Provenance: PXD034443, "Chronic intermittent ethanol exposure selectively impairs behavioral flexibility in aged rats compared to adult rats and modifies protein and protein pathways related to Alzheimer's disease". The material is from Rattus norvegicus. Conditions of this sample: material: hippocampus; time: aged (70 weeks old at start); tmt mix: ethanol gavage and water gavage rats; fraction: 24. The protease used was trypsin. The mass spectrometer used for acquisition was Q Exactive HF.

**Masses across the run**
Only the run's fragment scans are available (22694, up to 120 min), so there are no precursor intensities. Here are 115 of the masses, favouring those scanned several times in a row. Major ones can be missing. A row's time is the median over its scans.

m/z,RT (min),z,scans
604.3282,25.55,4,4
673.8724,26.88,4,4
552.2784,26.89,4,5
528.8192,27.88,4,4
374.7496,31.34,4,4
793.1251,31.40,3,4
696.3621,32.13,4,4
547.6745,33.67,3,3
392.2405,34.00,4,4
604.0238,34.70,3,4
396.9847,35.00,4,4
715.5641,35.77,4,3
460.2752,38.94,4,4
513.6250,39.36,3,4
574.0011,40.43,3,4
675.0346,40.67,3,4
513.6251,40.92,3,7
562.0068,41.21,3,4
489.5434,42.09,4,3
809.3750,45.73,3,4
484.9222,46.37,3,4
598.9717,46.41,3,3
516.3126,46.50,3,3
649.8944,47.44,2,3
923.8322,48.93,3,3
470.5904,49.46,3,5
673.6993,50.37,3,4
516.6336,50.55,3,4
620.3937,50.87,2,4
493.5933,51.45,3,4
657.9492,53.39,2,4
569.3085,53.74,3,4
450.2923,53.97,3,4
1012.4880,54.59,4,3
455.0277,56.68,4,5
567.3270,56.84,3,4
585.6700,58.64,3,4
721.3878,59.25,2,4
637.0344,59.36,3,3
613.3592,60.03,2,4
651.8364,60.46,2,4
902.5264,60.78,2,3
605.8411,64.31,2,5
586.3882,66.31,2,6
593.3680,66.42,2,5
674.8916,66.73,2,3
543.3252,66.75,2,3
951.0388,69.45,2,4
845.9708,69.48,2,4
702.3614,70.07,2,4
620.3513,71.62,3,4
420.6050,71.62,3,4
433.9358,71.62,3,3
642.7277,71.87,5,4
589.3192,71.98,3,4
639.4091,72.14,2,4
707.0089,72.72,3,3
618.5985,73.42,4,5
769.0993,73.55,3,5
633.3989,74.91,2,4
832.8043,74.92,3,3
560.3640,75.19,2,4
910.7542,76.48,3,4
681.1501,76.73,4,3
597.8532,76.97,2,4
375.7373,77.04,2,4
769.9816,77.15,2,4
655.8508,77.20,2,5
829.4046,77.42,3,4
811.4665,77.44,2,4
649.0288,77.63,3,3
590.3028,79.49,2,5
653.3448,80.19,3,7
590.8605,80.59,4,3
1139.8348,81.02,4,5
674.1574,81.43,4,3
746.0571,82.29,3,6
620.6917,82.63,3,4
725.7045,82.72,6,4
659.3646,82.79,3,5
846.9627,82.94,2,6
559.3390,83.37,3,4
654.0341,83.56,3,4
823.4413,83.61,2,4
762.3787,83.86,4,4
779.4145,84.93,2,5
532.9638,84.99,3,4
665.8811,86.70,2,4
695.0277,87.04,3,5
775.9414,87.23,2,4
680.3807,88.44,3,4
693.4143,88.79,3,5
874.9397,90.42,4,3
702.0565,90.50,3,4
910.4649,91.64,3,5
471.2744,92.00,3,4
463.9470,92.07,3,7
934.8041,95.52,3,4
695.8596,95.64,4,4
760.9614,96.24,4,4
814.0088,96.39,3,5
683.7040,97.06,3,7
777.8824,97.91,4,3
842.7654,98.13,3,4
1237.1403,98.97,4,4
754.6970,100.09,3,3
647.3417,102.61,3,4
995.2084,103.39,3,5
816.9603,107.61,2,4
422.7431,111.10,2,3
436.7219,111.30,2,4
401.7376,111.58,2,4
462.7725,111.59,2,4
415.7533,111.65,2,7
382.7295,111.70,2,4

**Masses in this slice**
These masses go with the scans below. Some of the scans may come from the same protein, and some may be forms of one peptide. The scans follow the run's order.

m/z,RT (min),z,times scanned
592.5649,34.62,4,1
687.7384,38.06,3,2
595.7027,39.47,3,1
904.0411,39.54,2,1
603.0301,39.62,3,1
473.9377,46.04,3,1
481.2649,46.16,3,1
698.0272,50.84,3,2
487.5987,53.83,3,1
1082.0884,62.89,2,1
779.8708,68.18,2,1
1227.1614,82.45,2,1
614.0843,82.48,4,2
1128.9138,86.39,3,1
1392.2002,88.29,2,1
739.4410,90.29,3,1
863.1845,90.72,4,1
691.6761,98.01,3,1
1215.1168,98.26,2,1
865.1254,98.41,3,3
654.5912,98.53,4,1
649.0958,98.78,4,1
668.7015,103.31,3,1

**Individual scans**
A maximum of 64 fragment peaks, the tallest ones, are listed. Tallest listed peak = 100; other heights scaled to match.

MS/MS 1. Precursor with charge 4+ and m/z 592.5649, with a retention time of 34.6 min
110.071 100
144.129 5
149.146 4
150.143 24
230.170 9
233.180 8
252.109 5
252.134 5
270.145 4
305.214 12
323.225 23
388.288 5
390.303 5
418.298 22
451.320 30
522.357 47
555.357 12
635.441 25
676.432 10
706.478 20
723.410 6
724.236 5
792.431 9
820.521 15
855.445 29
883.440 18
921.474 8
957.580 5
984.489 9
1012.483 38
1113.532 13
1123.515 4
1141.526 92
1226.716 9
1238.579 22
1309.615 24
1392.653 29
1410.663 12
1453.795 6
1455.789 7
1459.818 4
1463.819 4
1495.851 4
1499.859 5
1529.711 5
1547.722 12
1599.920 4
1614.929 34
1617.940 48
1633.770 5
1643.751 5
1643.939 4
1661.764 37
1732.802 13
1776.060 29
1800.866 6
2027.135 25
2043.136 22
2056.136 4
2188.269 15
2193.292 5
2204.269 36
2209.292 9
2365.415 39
Peak labels: 451.320 [y1], 522.357 [y2], 635.441 [y3], 706.478 [y4], 820.521 [y5], 957.580 [y6], 1226.716 [y9], 418.298 [b1], 555.357 [b2], 723.410 [b4], 883.440 [b5], 1012.483 [b6], 1141.526 [b7], 1238.579 [b8], 1309.615 [b9], 1410.663 [b10], 1547.722 [b11], 1661.764 [b12], 1732.802 [b13], 1123.515 [b7-H2O], 1392.653 [b10-H2O], 1529.711 [b11-H2O], 1643.751 [b12-H2O], 390.303 [a1], 855.445 [a5], 984.489 [a6], 1113.532 [a7], 1633.770 [a12], 252.109 [int(HN)], 252.134 [int(PAT-H2O)], 270.145 [int(PAT)], 110.071 [immonium H], 305.214 [tag ion]
Suggested sequence: [TMTpro]-IHE[Dehydrated]GC[Carbamidomethyl]EEPATHNALAK[TMTpro]
How sure: probable, 85%

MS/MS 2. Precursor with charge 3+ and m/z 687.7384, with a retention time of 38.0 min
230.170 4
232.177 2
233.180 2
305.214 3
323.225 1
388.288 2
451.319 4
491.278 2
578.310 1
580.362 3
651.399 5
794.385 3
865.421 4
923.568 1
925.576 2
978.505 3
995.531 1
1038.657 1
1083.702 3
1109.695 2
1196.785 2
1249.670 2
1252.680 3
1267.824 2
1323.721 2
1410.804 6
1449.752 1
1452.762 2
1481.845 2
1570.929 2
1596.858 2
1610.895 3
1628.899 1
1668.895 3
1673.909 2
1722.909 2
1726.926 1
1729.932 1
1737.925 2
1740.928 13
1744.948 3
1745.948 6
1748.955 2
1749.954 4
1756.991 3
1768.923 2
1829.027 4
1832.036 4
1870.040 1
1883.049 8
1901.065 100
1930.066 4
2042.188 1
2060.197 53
Peak labels: 451.319 [y1], 580.362 [y2], 651.399 [y3], 1083.702 [y4], 1196.785 [y5], 1267.824 [y6], 1570.929 [y9], 491.278 [b2], 578.310 [b3], 794.385 [b5], 865.421 [b6], 978.505 [b7], 1410.804 [b8], 1481.845 [b9], 1610.895 [b10], 305.214 [tag ion]
Suggested sequence: [TMTpro]-GESSEALK[TMTpro]AEK[TMTpro]
How sure: confident, 99%

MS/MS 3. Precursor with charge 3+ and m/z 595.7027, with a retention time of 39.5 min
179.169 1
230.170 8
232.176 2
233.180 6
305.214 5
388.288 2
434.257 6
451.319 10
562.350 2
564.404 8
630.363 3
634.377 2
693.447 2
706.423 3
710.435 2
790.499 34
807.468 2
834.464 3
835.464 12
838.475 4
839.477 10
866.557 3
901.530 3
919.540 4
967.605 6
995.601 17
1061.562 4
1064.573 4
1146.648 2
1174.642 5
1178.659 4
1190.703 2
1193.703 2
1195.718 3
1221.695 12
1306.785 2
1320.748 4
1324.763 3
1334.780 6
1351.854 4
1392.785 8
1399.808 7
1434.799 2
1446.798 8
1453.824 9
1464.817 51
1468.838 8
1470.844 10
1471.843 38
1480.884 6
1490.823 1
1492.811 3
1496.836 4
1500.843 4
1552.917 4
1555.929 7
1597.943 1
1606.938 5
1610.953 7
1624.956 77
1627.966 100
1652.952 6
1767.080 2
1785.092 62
Peak labels: 451.319 [y1], 564.404 [y2], 693.447 [y3], 790.499 [y4], 919.540 [y5], 1351.854 [y6], 434.257 [b1], 866.557 [b2], 995.601 [b3], 1221.695 [b5], 1334.780 [b6], 901.530 [y5-H2O], 967.605 [a3], 1193.703 [a5], 1306.785 [a6], 1785.092 [precursor], 305.214 [tag ion]
Suggested sequence: [TMTpro]-EK[TMTpro]EPELK[TMTpro]
How sure: confident, 99%

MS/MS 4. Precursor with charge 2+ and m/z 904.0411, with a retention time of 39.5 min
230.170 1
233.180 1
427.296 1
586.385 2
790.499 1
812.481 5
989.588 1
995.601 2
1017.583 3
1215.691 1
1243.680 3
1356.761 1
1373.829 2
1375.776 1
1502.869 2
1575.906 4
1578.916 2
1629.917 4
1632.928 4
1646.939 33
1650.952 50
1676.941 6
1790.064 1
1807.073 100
Peak labels: 812.481 [y4], 1373.829 [y6], 995.601 [b3], 1243.680 [b5], 1356.761 [b6], 1215.691 [a5], 1807.073 [precursor]
Suggested sequence: [TMTpro]-EK[TMTpro]EPELK[TMTpro] + a sodium ion in place of a proton (+21.982 Da) (site open)
How sure: possible, 40%

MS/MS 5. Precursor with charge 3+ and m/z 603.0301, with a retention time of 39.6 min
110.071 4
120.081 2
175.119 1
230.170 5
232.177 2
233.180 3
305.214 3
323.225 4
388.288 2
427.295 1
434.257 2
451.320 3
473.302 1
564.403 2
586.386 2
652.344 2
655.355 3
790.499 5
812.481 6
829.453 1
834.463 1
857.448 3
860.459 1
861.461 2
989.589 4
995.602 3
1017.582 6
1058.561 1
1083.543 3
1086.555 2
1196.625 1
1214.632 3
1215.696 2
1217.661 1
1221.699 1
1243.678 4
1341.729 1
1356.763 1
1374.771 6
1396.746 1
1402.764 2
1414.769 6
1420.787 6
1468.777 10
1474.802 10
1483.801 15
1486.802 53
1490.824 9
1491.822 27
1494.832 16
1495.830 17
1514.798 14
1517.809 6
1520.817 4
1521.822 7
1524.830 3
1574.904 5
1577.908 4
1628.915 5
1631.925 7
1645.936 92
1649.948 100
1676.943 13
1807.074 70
Peak labels: 451.320 [y1], 564.403 [y2], 790.499 [y4], 434.257 [b1], 1017.582 [b3], 1243.678 [b5], 1356.763 [b6], 989.589 [a3], 1807.074 [precursor], 305.214 [tag ion]
Suggested sequence: [TMTpro]-EK[TMTpro]EPELK[TMTpro], carrying a sodium ion in place of a proton (+21.982 Da) at an undetermined site
How sure: possible, 40%

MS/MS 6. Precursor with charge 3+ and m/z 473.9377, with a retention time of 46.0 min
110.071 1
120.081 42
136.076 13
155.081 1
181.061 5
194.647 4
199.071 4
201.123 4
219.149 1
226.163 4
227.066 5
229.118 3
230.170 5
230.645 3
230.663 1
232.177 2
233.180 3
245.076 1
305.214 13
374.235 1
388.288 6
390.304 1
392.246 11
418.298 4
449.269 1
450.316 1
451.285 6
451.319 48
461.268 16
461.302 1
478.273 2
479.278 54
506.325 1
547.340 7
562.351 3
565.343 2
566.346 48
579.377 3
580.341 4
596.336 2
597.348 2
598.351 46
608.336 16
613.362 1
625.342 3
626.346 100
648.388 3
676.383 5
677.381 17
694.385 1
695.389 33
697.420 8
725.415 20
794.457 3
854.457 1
Peak labels: 451.319 [y1], 226.163 [y1^2], 566.346 [y2], 695.389 [y3], 794.457 [y4], 392.246 [b1], 479.278 [b2], 626.346 [b3], 725.415 [b4], 854.457 [b5], 677.381 [y3-H2O], 461.268 [b2-H2O], 608.336 [b3-H2O], 451.285 [a2], 598.351 [a3], 697.420 [a4], 201.123 [int(VE-CO)], 227.066 [int(ED-H2O)], 229.118 [int(VE)], 245.076 [int(ED)], 120.081 [immonium F], 305.214 [tag ion]
Suggested sequence: [TMTpro]-SSFVEDK[TMTpro]
How sure: confident, 99%

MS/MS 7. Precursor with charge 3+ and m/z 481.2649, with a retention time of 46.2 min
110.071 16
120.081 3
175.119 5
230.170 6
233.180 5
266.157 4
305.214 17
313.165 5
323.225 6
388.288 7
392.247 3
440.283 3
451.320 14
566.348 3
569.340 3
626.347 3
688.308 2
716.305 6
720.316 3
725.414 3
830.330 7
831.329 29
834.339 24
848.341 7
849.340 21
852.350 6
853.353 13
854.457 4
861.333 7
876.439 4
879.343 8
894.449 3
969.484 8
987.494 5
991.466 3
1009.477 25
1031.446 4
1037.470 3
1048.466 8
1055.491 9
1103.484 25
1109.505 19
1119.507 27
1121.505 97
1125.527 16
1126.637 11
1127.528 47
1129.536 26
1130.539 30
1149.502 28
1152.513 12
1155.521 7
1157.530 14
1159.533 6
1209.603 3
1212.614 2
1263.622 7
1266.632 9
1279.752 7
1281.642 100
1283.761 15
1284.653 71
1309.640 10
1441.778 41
Peak labels: 451.320 [y1], 566.348 [y2], 392.247 [b1], 626.347 [b3], 725.414 [b4], 876.439 [b5], 991.466 [b6], 1441.778 [precursor], 120.081 [immonium F], 305.214 [tag ion]
Suggested sequence: [TMTpro]-SSFVEDK[TMTpro] plus a sodium ion in place of a proton (+21.982 Da), site not determined
How sure: possible, 40%

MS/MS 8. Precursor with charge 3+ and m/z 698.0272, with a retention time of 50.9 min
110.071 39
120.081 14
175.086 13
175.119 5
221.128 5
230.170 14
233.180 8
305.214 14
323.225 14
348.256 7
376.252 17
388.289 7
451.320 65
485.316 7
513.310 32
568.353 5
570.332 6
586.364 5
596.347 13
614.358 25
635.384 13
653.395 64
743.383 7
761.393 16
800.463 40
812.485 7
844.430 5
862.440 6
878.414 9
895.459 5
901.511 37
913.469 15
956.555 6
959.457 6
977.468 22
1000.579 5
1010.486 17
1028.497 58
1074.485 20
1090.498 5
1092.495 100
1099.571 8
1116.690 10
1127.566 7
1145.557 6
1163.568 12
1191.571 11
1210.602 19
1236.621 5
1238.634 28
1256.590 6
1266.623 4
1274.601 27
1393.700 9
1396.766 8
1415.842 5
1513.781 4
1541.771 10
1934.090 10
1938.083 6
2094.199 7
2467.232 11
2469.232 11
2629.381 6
Peak labels: 451.320 [y1], 653.395 [y2], 800.463 [y3], 901.511 [y4], 1000.579 [y5], 376.252 [b1], 513.310 [b2], 614.358 [b3], 761.393 [b4], 862.440 [b5], 977.468 [b6], 1092.495 [b7], 1191.571 [b8], 635.384 [y2-H2O], 596.347 [b3-H2O], 743.383 [b4-H2O], 844.430 [b5-H2O], 913.469 [b6-CH4SO], 959.457 [b6-H2O], 1028.497 [b7-CH4SO], 1074.485 [b7-H2O], 1127.566 [b8-CH4SO], 1274.601 [b9-H2O], 348.256 [a1], 485.316 [a2], 586.364 [a3], 1163.568 [a8], 110.071 [immonium H], 120.081 [immonium F], 305.214 [tag ion]
Suggested sequence: [TMTpro]-AHTM[Oxidation]TDDVTFW[Oxidation]K[TMTpro]
How sure: probable, 90%

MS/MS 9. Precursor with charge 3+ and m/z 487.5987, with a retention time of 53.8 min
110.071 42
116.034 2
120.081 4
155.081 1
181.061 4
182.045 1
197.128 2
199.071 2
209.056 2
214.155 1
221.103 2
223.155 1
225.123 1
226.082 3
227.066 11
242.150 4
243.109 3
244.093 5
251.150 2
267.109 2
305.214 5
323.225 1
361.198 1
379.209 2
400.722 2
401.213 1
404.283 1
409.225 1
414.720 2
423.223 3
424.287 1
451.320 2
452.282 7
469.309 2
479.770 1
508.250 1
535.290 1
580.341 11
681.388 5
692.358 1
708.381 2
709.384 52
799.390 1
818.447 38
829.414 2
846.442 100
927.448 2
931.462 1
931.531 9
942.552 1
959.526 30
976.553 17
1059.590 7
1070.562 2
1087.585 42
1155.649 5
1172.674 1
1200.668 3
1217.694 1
Peak labels: 452.282 [b1], 580.341 [b2], 709.384 [b3], 846.442 [b4], 959.526 [b5], 1087.585 [b6], 1200.668 [b7], 116.034 [y1-NH3], 243.109 [y2-H2O], 244.093 [y2-NH3], 692.358 [b3-NH3], 829.414 [b4-NH3], 414.720 [b4-H2O^2], 1070.562 [b6-NH3], 535.290 [b6-H2O^2], 424.287 [a1], 681.388 [a3], 818.447 [a4], 931.531 [a5], 1059.590 [a6], 1172.674 [a7], 214.155 [int(LQ-CO)], 223.155 [int(HL-CO)], 242.150 [int(LQ)], 251.150 [int(HL)], 267.109 [int(EH)], 379.209 [int(HLQ)], 508.250 [int(QEHL)], 110.071 [immonium H], 120.081 [immonium F], 305.214 [tag ion]
Suggested sequence: [TMTpro]-FQEHLQLQN
How sure: confident, 99%

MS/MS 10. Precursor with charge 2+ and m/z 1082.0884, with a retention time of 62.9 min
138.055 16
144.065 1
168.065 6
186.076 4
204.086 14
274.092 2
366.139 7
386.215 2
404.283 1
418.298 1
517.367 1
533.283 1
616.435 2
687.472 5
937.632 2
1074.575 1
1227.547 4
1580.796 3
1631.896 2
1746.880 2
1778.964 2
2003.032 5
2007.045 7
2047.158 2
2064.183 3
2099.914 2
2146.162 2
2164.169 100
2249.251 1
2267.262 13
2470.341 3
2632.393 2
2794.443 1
Peak labels: 386.215 [y4], 533.283 [y5], 418.298 [b1], 937.632 [b3]
Suggested sequence: [TMTpro]-LSK[TMTpro]PC[Carbamidomethyl]C[Carbamidomethyl]YIFPGGR
How sure: probable, 90%

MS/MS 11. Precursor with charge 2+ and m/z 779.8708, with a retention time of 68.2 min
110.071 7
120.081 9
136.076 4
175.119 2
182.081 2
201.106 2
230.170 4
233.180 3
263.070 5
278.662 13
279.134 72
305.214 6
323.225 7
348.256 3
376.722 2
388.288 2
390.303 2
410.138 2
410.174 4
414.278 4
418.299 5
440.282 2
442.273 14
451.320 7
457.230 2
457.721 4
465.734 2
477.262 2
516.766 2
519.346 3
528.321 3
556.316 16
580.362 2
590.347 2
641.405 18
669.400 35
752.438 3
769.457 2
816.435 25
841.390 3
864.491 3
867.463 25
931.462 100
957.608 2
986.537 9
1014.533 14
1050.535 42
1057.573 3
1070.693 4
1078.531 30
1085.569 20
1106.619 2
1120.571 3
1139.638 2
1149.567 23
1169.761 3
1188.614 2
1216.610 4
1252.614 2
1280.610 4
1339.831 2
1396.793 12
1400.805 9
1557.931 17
Peak labels: 182.081 [y1], 279.134 [y2], 410.174 [y3], 442.273 [b1], 556.316 [b2], 669.400 [b3], 816.435 [b4], 931.462 [b5], 1078.531 [b6], 1149.567 [b7], 1280.610 [b8], 752.438 [b4-CH4SO], 867.463 [b5-CH4SO], 457.230 [b5-H2O^2], 457.721 [b5-NH3^2], 1014.533 [b6-CH4SO], 1085.569 [b7-CH4SO], 1216.610 [b8-CH4SO], 414.278 [a1], 528.321 [a2], 641.405 [a3], 1050.535 [a6], 1252.614 [a8], 263.070 [int(M[Oxidation]D)], 410.138 [int(M[Oxidation]DF)], 110.071 [immonium H], 120.081 [immonium F], 136.076 [immonium Y], 305.214 [tag ion]
Suggested sequence: [TMTpro]-HNIM[Oxidation]DFAMPY
How sure: confident, 99%

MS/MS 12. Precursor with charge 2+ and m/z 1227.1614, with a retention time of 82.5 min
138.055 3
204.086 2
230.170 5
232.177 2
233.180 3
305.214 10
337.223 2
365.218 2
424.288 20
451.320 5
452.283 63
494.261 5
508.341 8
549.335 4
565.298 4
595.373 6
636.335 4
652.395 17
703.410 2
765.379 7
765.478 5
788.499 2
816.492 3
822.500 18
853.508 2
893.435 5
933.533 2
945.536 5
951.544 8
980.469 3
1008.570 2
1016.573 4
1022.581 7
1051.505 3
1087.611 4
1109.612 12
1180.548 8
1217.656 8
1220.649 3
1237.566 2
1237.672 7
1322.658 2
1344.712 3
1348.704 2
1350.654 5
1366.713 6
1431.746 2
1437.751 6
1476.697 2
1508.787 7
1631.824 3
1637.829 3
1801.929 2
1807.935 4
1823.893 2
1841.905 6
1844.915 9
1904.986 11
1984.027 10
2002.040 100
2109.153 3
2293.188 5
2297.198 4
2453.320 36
Peak labels: 451.320 [y1], 508.341 [y2], 595.373 [y3], 652.395 [y4], 765.478 [y5], 822.500 [y6], 951.544 [y7], 1022.581 [y8], 1109.612 [y9], 1237.672 [y10], 1366.713 [y11], 1437.751 [y12], 1508.787 [y13], 1637.829 [y14], 1807.935 [y16], 1904.986 [y17], 2002.040 [y18], 452.283 [b1], 549.335 [b2], 703.410 [b4], 816.492 [b5], 945.536 [b6], 1016.573 [b7], 1087.611 [b8], 1344.712 [b10], 1431.746 [b11], 1631.824 [b13], 1801.929 [b15], 933.533 [y7-H2O], 1220.649 [y10-NH3], 1348.704 [y11-H2O], 1984.027 [y18-H2O], 424.288 [a1], 788.499 [a5], 2453.320 [precursor], 365.218 [int(PPGL)], 494.261 [int(PPGLE)], 565.298 [int(PPGLEA)], 305.214 [tag ion]
Suggested sequence: [TMTpro]-FPPGLEAAEQSAEGLGSGK[TMTpro]
How sure: confident, 99%

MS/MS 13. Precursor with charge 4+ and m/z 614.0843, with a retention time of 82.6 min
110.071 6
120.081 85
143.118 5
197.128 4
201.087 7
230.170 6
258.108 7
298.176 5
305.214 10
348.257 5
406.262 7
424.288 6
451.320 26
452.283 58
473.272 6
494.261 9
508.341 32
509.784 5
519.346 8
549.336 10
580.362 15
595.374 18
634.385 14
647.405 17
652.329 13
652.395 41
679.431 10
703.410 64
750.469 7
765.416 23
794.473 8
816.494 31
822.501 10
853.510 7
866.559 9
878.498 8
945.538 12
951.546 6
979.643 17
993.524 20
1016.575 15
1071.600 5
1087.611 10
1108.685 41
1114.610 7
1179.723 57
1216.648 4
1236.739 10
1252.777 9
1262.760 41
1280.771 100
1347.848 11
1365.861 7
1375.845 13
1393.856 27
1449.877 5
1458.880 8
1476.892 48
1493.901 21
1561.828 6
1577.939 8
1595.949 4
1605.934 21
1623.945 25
The same neutral mass as scan 12, in a different charge state and at about the same time. Recurring here: scan 12's b7, b8, y1, y2, y3, y4, y6 and y7.
Peak labels: 451.320 [y1], 508.341 [y2], 595.374 [y3], 652.395 [y4], 822.501 [y6], 951.546 [y7], 452.283 [b1], 549.336 [b2], 703.410 [b4], 816.494 [b5], 945.538 [b6], 1016.575 [b7], 1087.611 [b8], 1216.648 [b9], 634.385 [y4-H2O], 424.288 [a1], 258.108 [int(AEG)], 494.261 [int(PPGLE)], 120.081 [immonium F], 305.214 [tag ion]
Suggested sequence: [TMTpro]-FPPGLEAAEQSAEGLGSGK[TMTpro]
How sure: confident, 99%

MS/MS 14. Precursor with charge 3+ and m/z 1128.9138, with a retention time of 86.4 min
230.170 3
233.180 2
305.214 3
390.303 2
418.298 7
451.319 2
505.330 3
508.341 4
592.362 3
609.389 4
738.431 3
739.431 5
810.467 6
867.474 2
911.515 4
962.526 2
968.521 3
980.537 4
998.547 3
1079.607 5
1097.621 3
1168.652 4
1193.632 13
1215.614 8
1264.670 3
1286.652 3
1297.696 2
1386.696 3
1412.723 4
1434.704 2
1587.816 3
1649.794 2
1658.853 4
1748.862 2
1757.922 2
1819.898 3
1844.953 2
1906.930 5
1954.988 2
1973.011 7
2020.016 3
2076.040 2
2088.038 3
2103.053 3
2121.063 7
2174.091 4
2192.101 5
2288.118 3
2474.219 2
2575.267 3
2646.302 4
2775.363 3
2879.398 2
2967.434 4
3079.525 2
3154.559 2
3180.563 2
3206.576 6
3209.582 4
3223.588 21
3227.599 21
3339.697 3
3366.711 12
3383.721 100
Peak labels: no assignments
Suggested sequence: unassigned

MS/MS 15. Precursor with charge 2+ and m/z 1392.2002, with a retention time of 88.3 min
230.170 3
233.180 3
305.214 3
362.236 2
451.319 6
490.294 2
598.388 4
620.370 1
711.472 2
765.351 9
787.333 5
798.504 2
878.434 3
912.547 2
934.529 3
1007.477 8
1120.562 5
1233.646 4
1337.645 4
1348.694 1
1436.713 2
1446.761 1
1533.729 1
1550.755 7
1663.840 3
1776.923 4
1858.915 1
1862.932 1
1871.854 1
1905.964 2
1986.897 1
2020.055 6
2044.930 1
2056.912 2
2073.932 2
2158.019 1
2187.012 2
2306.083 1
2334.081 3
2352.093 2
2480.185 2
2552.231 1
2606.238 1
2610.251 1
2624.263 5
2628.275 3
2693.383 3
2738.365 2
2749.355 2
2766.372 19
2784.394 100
Peak labels: 451.319 [y1], 598.388 [y2], 711.472 [y3], 798.504 [y4], 912.547 [y5], 1337.645 [y8], 1436.713 [y9], 1550.755 [y10], 1663.840 [y11], 1776.923 [y12], 1905.964 [y13], 362.236 [b1], 490.294 [b2], 765.351 [b4], 878.434 [b5], 1007.477 [b6], 1120.562 [b7], 1233.646 [b8], 1446.761 [b10], 1871.854 [b13], 1533.729 [y10-NH3], 305.214 [tag ion]
Suggested sequence: [TMTpro]-GQC[Carbamidomethyl]DLELINVC[Carbamidomethyl]NENSLFK[TMTpro] plus a sodium ion in place of a proton (+21.982 Da), site not determined
How sure: probable, 90%

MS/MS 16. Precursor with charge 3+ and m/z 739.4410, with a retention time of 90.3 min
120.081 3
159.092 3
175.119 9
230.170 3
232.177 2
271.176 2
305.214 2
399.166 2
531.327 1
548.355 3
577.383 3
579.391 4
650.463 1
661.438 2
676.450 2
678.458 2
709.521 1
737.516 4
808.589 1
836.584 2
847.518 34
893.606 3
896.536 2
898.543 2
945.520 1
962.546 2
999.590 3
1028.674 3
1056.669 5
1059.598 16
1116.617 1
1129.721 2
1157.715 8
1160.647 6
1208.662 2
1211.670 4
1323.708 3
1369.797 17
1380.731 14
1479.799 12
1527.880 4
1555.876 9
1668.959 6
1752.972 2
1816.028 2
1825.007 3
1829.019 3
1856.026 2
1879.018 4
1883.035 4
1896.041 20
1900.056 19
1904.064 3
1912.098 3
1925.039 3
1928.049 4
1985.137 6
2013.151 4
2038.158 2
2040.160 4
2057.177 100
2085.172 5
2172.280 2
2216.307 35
Peak labels: 175.119 [y1], 548.355 [y4], 661.438 [y5], 847.518 [y6], 962.546 [y7], 1059.598 [y8], 1160.647 [y9], 1323.708 [y10], 1380.731 [y11], 1479.799 [y12], 737.516 [b1], 836.584 [b2], 893.606 [b3], 1056.669 [b4], 1157.715 [b5], 1369.797 [b7], 1555.876 [b8], 1668.959 [b9], 1816.028 [b10], 271.176 [y2-NH3], 531.327 [y4-NH3], 945.520 [y7-NH3], 1912.098 [b11-NH3], 709.521 [a1], 808.589 [a2], 1028.674 [a4], 1129.721 [a5], 1527.880 [a8], 2216.307 [precursor], 399.166 [int(PDW)], 120.081 [immonium F], 159.092 [immonium W], 305.214 [tag ion]
Suggested sequence: [TMTpro]-K[TMTpro]VGYTPDWIFLLR
How sure: confident, 99%

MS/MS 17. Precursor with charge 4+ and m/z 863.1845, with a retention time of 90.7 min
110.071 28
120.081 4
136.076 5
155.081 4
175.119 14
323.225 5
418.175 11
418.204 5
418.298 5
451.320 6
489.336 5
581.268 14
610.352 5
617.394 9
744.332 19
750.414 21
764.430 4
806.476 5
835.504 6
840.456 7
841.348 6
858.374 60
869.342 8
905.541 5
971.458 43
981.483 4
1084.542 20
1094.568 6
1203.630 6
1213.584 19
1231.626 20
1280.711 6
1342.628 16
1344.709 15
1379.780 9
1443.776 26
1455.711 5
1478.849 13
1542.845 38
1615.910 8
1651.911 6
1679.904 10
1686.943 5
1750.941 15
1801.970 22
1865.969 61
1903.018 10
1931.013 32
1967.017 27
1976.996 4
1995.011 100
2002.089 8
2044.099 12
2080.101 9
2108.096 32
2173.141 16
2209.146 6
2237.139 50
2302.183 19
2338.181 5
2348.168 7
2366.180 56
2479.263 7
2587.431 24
Peak labels: 175.119 [y1], 418.204 [y3], 581.268 [y4], 744.332 [y5], 858.374 [y6], 971.458 [y7], 1084.542 [y8], 1213.584 [y9], 1342.628 [y10], 1455.711 [y11], 418.298 [b1], 489.336 [b2], 617.394 [b3], 764.430 [b4], 981.483 [b6], 1094.568 [b7], 1231.626 [b8], 1344.709 [b9], 1443.776 [b10], 1542.845 [b11], 1679.904 [b12], 840.456 [b12^2], 1750.941 [b13], 1865.969 [b14], 1995.011 [b15], 2108.096 [b16], 2237.139 [b17], 2366.180 [b18], 2479.263 [b19], 841.348 [y6-NH3], 1280.711 [b9-CH4SO], 1379.780 [b10-CH4SO], 1478.849 [b11-CH4SO], 1615.910 [b12-CH4SO], 1686.943 [b13-CH4SO], 1801.970 [b14-CH4SO], 1931.013 [b15-CH4SO], 1976.996 [b15-H2O], 2044.099 [b16-CH4SO], 2173.141 [b17-CH4SO], 2302.183 [b18-CH4SO], 2348.168 [b18-H2O], 1203.630 [a8], 1651.911 [a12], 1967.017 [a15], 2080.101 [a16], 2209.146 [a17], 2338.181 [a18], 110.071 [immonium H], 136.076 [immonium Y]
Suggested sequence: [TMTpro]-LAQM[Oxidation]C[Carbamidomethyl]GLHIVVHADELEELINYYQDR
How sure: confident, 99%

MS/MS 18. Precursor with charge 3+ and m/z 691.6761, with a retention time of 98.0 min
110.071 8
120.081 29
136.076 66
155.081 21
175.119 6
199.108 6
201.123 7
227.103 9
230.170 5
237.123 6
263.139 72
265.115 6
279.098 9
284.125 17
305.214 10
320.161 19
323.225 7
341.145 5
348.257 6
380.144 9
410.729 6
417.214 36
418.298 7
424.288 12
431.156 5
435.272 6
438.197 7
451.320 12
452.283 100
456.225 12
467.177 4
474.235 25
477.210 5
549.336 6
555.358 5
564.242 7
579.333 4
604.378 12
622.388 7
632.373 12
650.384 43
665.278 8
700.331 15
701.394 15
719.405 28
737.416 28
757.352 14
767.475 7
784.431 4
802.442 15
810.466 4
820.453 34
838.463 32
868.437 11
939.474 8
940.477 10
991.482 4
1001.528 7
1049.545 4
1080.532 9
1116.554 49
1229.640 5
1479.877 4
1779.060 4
Peak labels: 263.139 [y2], 320.161 [y3], 417.214 [y4], 474.235 [y5], 700.331 [y7], 757.352 [y8], 452.283 [b1], 549.336 [b2], 650.384 [b3], 737.416 [b4], 838.463 [b5], 1001.528 [b6], 1116.554 [b7], 1229.640 [b8], 632.373 [b3-H2O], 719.405 [b4-H2O], 820.453 [b5-H2O], 424.288 [a1], 622.388 [a3], 810.466 [a5], 155.081 [int(GP)], 199.108 [int(PT)], 201.123 [int(LS)], 227.103 [int(PE)], 279.098 [int(YD)], 284.125 [int(GPE)], 341.145 [int(GPEG)], 380.144 [int(TYD)], 438.197 [int(PEGPG)], 467.177 [int(STYD)], 665.278 [int(PTSTYD)], 120.081 [immonium F], 136.076 [immonium Y], 305.214 [tag ion]
Suggested sequence: [TMTpro]-FPTSTYDLSGPEGPGPF
How sure: confident, 99%

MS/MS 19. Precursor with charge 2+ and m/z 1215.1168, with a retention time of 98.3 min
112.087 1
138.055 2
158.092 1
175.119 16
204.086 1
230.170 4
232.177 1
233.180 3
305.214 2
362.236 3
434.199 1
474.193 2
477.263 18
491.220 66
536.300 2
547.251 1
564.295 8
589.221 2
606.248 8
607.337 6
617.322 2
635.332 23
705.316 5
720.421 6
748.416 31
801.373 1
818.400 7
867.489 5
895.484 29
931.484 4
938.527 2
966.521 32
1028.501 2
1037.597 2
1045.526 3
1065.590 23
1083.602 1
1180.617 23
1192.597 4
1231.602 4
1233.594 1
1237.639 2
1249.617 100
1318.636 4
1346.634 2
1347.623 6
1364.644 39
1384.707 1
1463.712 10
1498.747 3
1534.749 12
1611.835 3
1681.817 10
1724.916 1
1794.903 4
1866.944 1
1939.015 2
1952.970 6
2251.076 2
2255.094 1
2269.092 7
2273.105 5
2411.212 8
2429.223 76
Peak labels: 175.119 [y1], 434.199 [y4], 491.220 [y5], 606.248 [y6], 705.316 [y7], 818.400 [y8], 931.484 [y9], 1045.526 [y10], 1192.597 [y11], 1249.617 [y12], 1364.644 [y13], 1463.712 [y14], 1534.749 [y15], 1681.817 [y16], 1794.903 [y17], 1952.970 [y19], 362.236 [b1], 477.263 [b2], 564.295 [b3], 635.332 [b4], 748.416 [b5], 895.484 [b6], 966.521 [b7], 1065.590 [b8], 1180.617 [b9], 1237.639 [b10], 1384.707 [b11], 1498.747 [b12], 1611.835 [b13], 1724.916 [b14], 1939.015 [b16], 158.092 [y1-NH3], 474.193 [y5-NH3], 589.221 [y6-NH3], 801.373 [y8-NH3], 1028.501 [y10-NH3], 1231.602 [y12-H2O], 1346.634 [y13-H2O], 1347.623 [y13-NH3], 617.322 [b4-H2O], 536.300 [a3], 607.337 [a4], 720.421 [a5], 867.489 [a6], 938.527 [a7], 1037.597 [a8], 2429.223 [precursor], 112.087 [immonium R-NH3], 305.214 [tag ion]
Suggested sequence: [TMTpro]-GDSALFAVN[Deamidated]GFNILVDGGSDR
How sure: confident, 99%

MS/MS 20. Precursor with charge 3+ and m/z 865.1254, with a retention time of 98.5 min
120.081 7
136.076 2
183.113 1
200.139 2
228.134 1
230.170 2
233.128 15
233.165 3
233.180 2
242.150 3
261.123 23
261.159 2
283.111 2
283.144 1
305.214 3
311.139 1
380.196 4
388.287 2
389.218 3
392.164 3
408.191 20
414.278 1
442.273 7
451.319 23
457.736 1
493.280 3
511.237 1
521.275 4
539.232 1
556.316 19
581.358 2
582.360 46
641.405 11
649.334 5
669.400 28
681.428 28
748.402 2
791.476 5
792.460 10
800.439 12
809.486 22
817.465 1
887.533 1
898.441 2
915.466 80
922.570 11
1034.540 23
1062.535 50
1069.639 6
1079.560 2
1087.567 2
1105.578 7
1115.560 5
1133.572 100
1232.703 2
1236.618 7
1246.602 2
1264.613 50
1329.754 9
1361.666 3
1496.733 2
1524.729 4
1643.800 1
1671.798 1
Compared with scan 11, this peptide measures about 1034.63 Da heavier. Recurring here: that scan's b1, b2 and b3.
Peak labels: 451.319 [y1], 582.360 [y2], 681.428 [y3], 809.486 [y4], 922.570 [y5], 1069.639 [y6], 1232.703 [y7], 1329.754 [y8], 442.273 [b1], 556.316 [b2], 669.400 [b3], 800.439 [b4], 915.466 [b5], 1062.535 [b6], 1133.572 [b7], 1264.613 [b8], 1361.666 [b9], 1524.729 [b10], 1671.798 [b11], 791.476 [y4-H2O], 792.460 [y4-NH3], 898.441 [b5-NH3], 1115.560 [b7-H2O], 1246.602 [b8-H2O], 414.278 [a1], 641.405 [a3], 1034.540 [a6], 1105.578 [a7], 1236.618 [a8], 1496.733 [a10], 1643.800 [a11], 200.139 [int(NI-CO)], 228.134 [int(NI)], 233.128 [int(PY-CO)], 233.165 [int(FI-CO)], 242.150 [int(IQ)], 261.123 [int(PY)], 261.159 [int(FI)], 283.144 [int(YF-CO)], 311.139 [int(YF)], 389.218 [int(FIQ)], 392.164 [int(MPY)], 408.191 [int(PYF)], 521.275 [int(PYFI)], 539.232 [int(MPYF)], 649.334 [int(PYFIQ)], 748.402 [int(PYFIQV)], 120.081 [immonium F], 136.076 [immonium Y], 305.214 [tag ion]
Suggested sequence: [TMTpro]-HNIMDFAMPYFIQVMK[TMTpro]
How sure: confident, 99%

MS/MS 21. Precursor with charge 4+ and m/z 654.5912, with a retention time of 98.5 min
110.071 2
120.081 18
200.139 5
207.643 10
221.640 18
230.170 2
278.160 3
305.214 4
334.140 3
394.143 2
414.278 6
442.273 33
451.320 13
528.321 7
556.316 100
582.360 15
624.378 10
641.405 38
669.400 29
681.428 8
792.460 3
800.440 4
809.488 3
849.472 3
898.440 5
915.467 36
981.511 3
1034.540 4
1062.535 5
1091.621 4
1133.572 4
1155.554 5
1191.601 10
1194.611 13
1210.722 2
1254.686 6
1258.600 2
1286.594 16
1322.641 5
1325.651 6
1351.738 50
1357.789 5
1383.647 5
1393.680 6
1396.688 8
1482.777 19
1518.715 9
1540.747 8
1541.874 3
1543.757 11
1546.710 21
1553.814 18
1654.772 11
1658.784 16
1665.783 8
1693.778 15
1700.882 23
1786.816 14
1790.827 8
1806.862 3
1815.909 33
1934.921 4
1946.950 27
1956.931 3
Peak labels: no assignments
Suggested sequence: no peptide assigned

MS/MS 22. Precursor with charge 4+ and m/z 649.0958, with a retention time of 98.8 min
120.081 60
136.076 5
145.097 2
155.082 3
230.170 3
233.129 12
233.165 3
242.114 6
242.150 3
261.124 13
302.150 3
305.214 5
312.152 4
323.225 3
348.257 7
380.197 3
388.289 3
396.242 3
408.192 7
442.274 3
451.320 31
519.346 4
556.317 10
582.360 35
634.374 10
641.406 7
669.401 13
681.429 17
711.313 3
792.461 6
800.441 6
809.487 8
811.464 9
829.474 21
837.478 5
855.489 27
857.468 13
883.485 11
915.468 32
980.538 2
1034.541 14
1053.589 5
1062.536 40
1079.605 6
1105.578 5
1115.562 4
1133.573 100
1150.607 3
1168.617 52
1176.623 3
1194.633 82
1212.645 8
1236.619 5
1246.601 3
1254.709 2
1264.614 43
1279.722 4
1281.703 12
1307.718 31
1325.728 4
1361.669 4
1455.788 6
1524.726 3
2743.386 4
The same neutral mass as scan 20, in a different charge state and at about the same time. Shared peaks include that scan's b7, b8, b9, b10, y1, y2, y3 and y4.
Peak labels: 451.320 [y1], 582.360 [y2], 681.429 [y3], 809.487 [y4], 442.274 [b1], 556.317 [b2], 669.401 [b3], 800.441 [b4], 915.468 [b5], 1062.536 [b6], 1133.573 [b7], 1264.614 [b8], 1361.669 [b9], 1524.726 [b10], 792.461 [y4-NH3], 1115.562 [b7-H2O], 1246.601 [b8-H2O], 641.406 [a3], 1034.541 [a6], 1105.578 [a7], 1236.619 [a8], 233.129 [int(PY-CO)], 242.150 [int(IQ)], 261.124 [int(PY)], 408.192 [int(PYF)], 120.081 [immonium F], 136.076 [immonium Y], 305.214 [tag ion]
Suggested sequence: [TMTpro]-HNIMDFAMPYFIQVMK[TMTpro]
How sure: confident, 99%

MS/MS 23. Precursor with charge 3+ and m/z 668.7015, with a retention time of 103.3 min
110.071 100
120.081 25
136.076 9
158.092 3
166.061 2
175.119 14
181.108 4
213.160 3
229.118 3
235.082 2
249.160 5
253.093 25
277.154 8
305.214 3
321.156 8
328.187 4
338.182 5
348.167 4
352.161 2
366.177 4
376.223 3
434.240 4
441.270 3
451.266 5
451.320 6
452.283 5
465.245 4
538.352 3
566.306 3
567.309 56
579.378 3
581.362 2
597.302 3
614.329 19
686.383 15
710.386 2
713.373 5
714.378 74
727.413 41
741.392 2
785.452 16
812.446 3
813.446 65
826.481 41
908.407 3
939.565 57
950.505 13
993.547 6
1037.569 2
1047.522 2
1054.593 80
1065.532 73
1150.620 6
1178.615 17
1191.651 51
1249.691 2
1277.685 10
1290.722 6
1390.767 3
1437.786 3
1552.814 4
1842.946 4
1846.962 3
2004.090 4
Peak labels: 175.119 [y1], 338.182 [y2], 451.266 [y3], 614.329 [y4], 727.413 [y5], 826.481 [y6], 939.565 [y7], 1054.593 [y8], 1191.651 [y9], 1290.722 [y10], 1437.786 [y11], 1552.814 [y12], 452.283 [b1], 567.309 [b2], 714.378 [b3], 813.446 [b4], 950.505 [b5], 1065.532 [b6], 1178.615 [b7], 1277.685 [b8], 1390.767 [b9], 158.092 [y1-NH3], 321.156 [y2-NH3], 434.240 [y3-NH3], 597.302 [y4-NH3], 710.386 [y5-NH3], 1037.569 [y8-NH3], 1047.522 [b6-H2O], 686.383 [a3], 785.452 [a4], 1150.620 [a7], 1249.691 [a8], 2004.090 [precursor], 213.160 [int(LV)], 229.118 [int(DL)], 249.160 [int(LY-CO)], 253.093 [int(HD)], 277.154 [int(LY)], 328.187 [int(DLV)], 352.161 [int(VHD)], 366.177 [int(HDL)], 376.223 [int(VLY)], 441.270 [int(DLVL)], 465.245 [int(VHDL)], 110.071 [immonium H], 120.081 [immonium F], 136.076 [immonium Y], 305.214 [tag ion]
Suggested sequence: [TMTpro]-FDFVHDLVLYLYR
How sure: confident, 99%

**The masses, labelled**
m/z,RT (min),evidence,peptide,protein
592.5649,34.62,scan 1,[TMTpro]-IHE[Dehydrated]GC[Carbamidomethyl]EEPATHNALAK[TMTpro],Cltc
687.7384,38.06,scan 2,[TMTpro]-GESSEALK[TMTpro]AEK[TMTpro],Map1a
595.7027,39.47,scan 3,[TMTpro]-EK[TMTpro]EPELK[TMTpro],Map1a
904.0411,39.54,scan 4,[TMTpro]-EK[TMTpro]EPELK[TMTpro] with a sodium ion in place of a proton (+21.982 Da) (unlocalised) (only a guess),"Map1a, if the peptide is right"
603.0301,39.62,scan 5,"[TMTpro]-EK[TMTpro]EPELK[TMTpro] and a sodium ion in place of a proton (+21.982 Da), position not fixed by the fragments (only a guess)","Map1a, if the peptide is right"
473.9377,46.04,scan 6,[TMTpro]-SSFVEDK[TMTpro],Map1a
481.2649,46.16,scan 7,[TMTpro]-SSFVEDK[TMTpro] + a sodium ion in place of a proton (+21.982 Da) (site open) (only a guess),"Map1a, if the peptide is right"
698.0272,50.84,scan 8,[TMTpro]-AHTM[Oxidation]TDDVTFW[Oxidation]K[TMTpro],Cltc
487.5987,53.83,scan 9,[TMTpro]-FQEHLQLQN,Cltc
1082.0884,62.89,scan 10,[TMTpro]-LSK[TMTpro]PC[Carbamidomethyl]C[Carbamidomethyl]YIFPGGR,Map1a (or a close relative)
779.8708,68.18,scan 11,[TMTpro]-HNIM[Oxidation]DFAMPY,Cltc
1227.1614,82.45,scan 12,[TMTpro]-FPPGLEAAEQSAEGLGSGK[TMTpro],Map1a
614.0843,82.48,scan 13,[TMTpro]-FPPGLEAAEQSAEGLGSGK[TMTpro],Map1a
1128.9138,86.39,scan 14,no label,-
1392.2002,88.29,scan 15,[TMTpro]-GQC[Carbamidomethyl]DLELINVC[Carbamidomethyl]NENSLFK[TMTpro] with a sodium ion in place of a proton (+21.982 Da); the site is not settled,Cltc
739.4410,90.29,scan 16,[TMTpro]-K[TMTpro]VGYTPDWIFLLR,Cltc
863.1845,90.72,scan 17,[TMTpro]-LAQM[Oxidation]C[Carbamidomethyl]GLHIVVHADELEELINYYQDR,Cltc
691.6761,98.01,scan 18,[TMTpro]-FPTSTYDLSGPEGPGPF,Map1a
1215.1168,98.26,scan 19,[TMTpro]-GDSALFAVN[Deamidated]GFNILVDGGSDR,Map1a
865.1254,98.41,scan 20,[TMTpro]-HNIMDFAMPYFIQVMK[TMTpro],Cltc
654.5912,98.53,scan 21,no label,-
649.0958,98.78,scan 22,[TMTpro]-HNIMDFAMPYFIQVMK[TMTpro],Cltc
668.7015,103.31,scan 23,[TMTpro]-FDFVHDLVLYLYR,Cltc

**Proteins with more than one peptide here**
- Scans 1, 8, 9, 11, 15, 16, 17, 20, 22 and 23: 9 peptides of Clathrin heavy chain 1 (Cltc, P11442). These scans cover residues 9-17, 101-112, 507-519, 781-793, 866-881, 924-941, 1268-1293 and 1589-1604 of its 1675 residues.
- Scans 2, 3, 6, 10, 12, 13, 18 and 19: 7 peptides of Microtubule-associated protein 1A (Map1a, P34926). These scans cover residues 35-68, 382-392, 766-782, 1325-1331, 1549-1555 and 2244-2262 of its 2774 residues. 1 of the peptides could also come from a close relative. Scans 4, 5 and 7 may belong here too.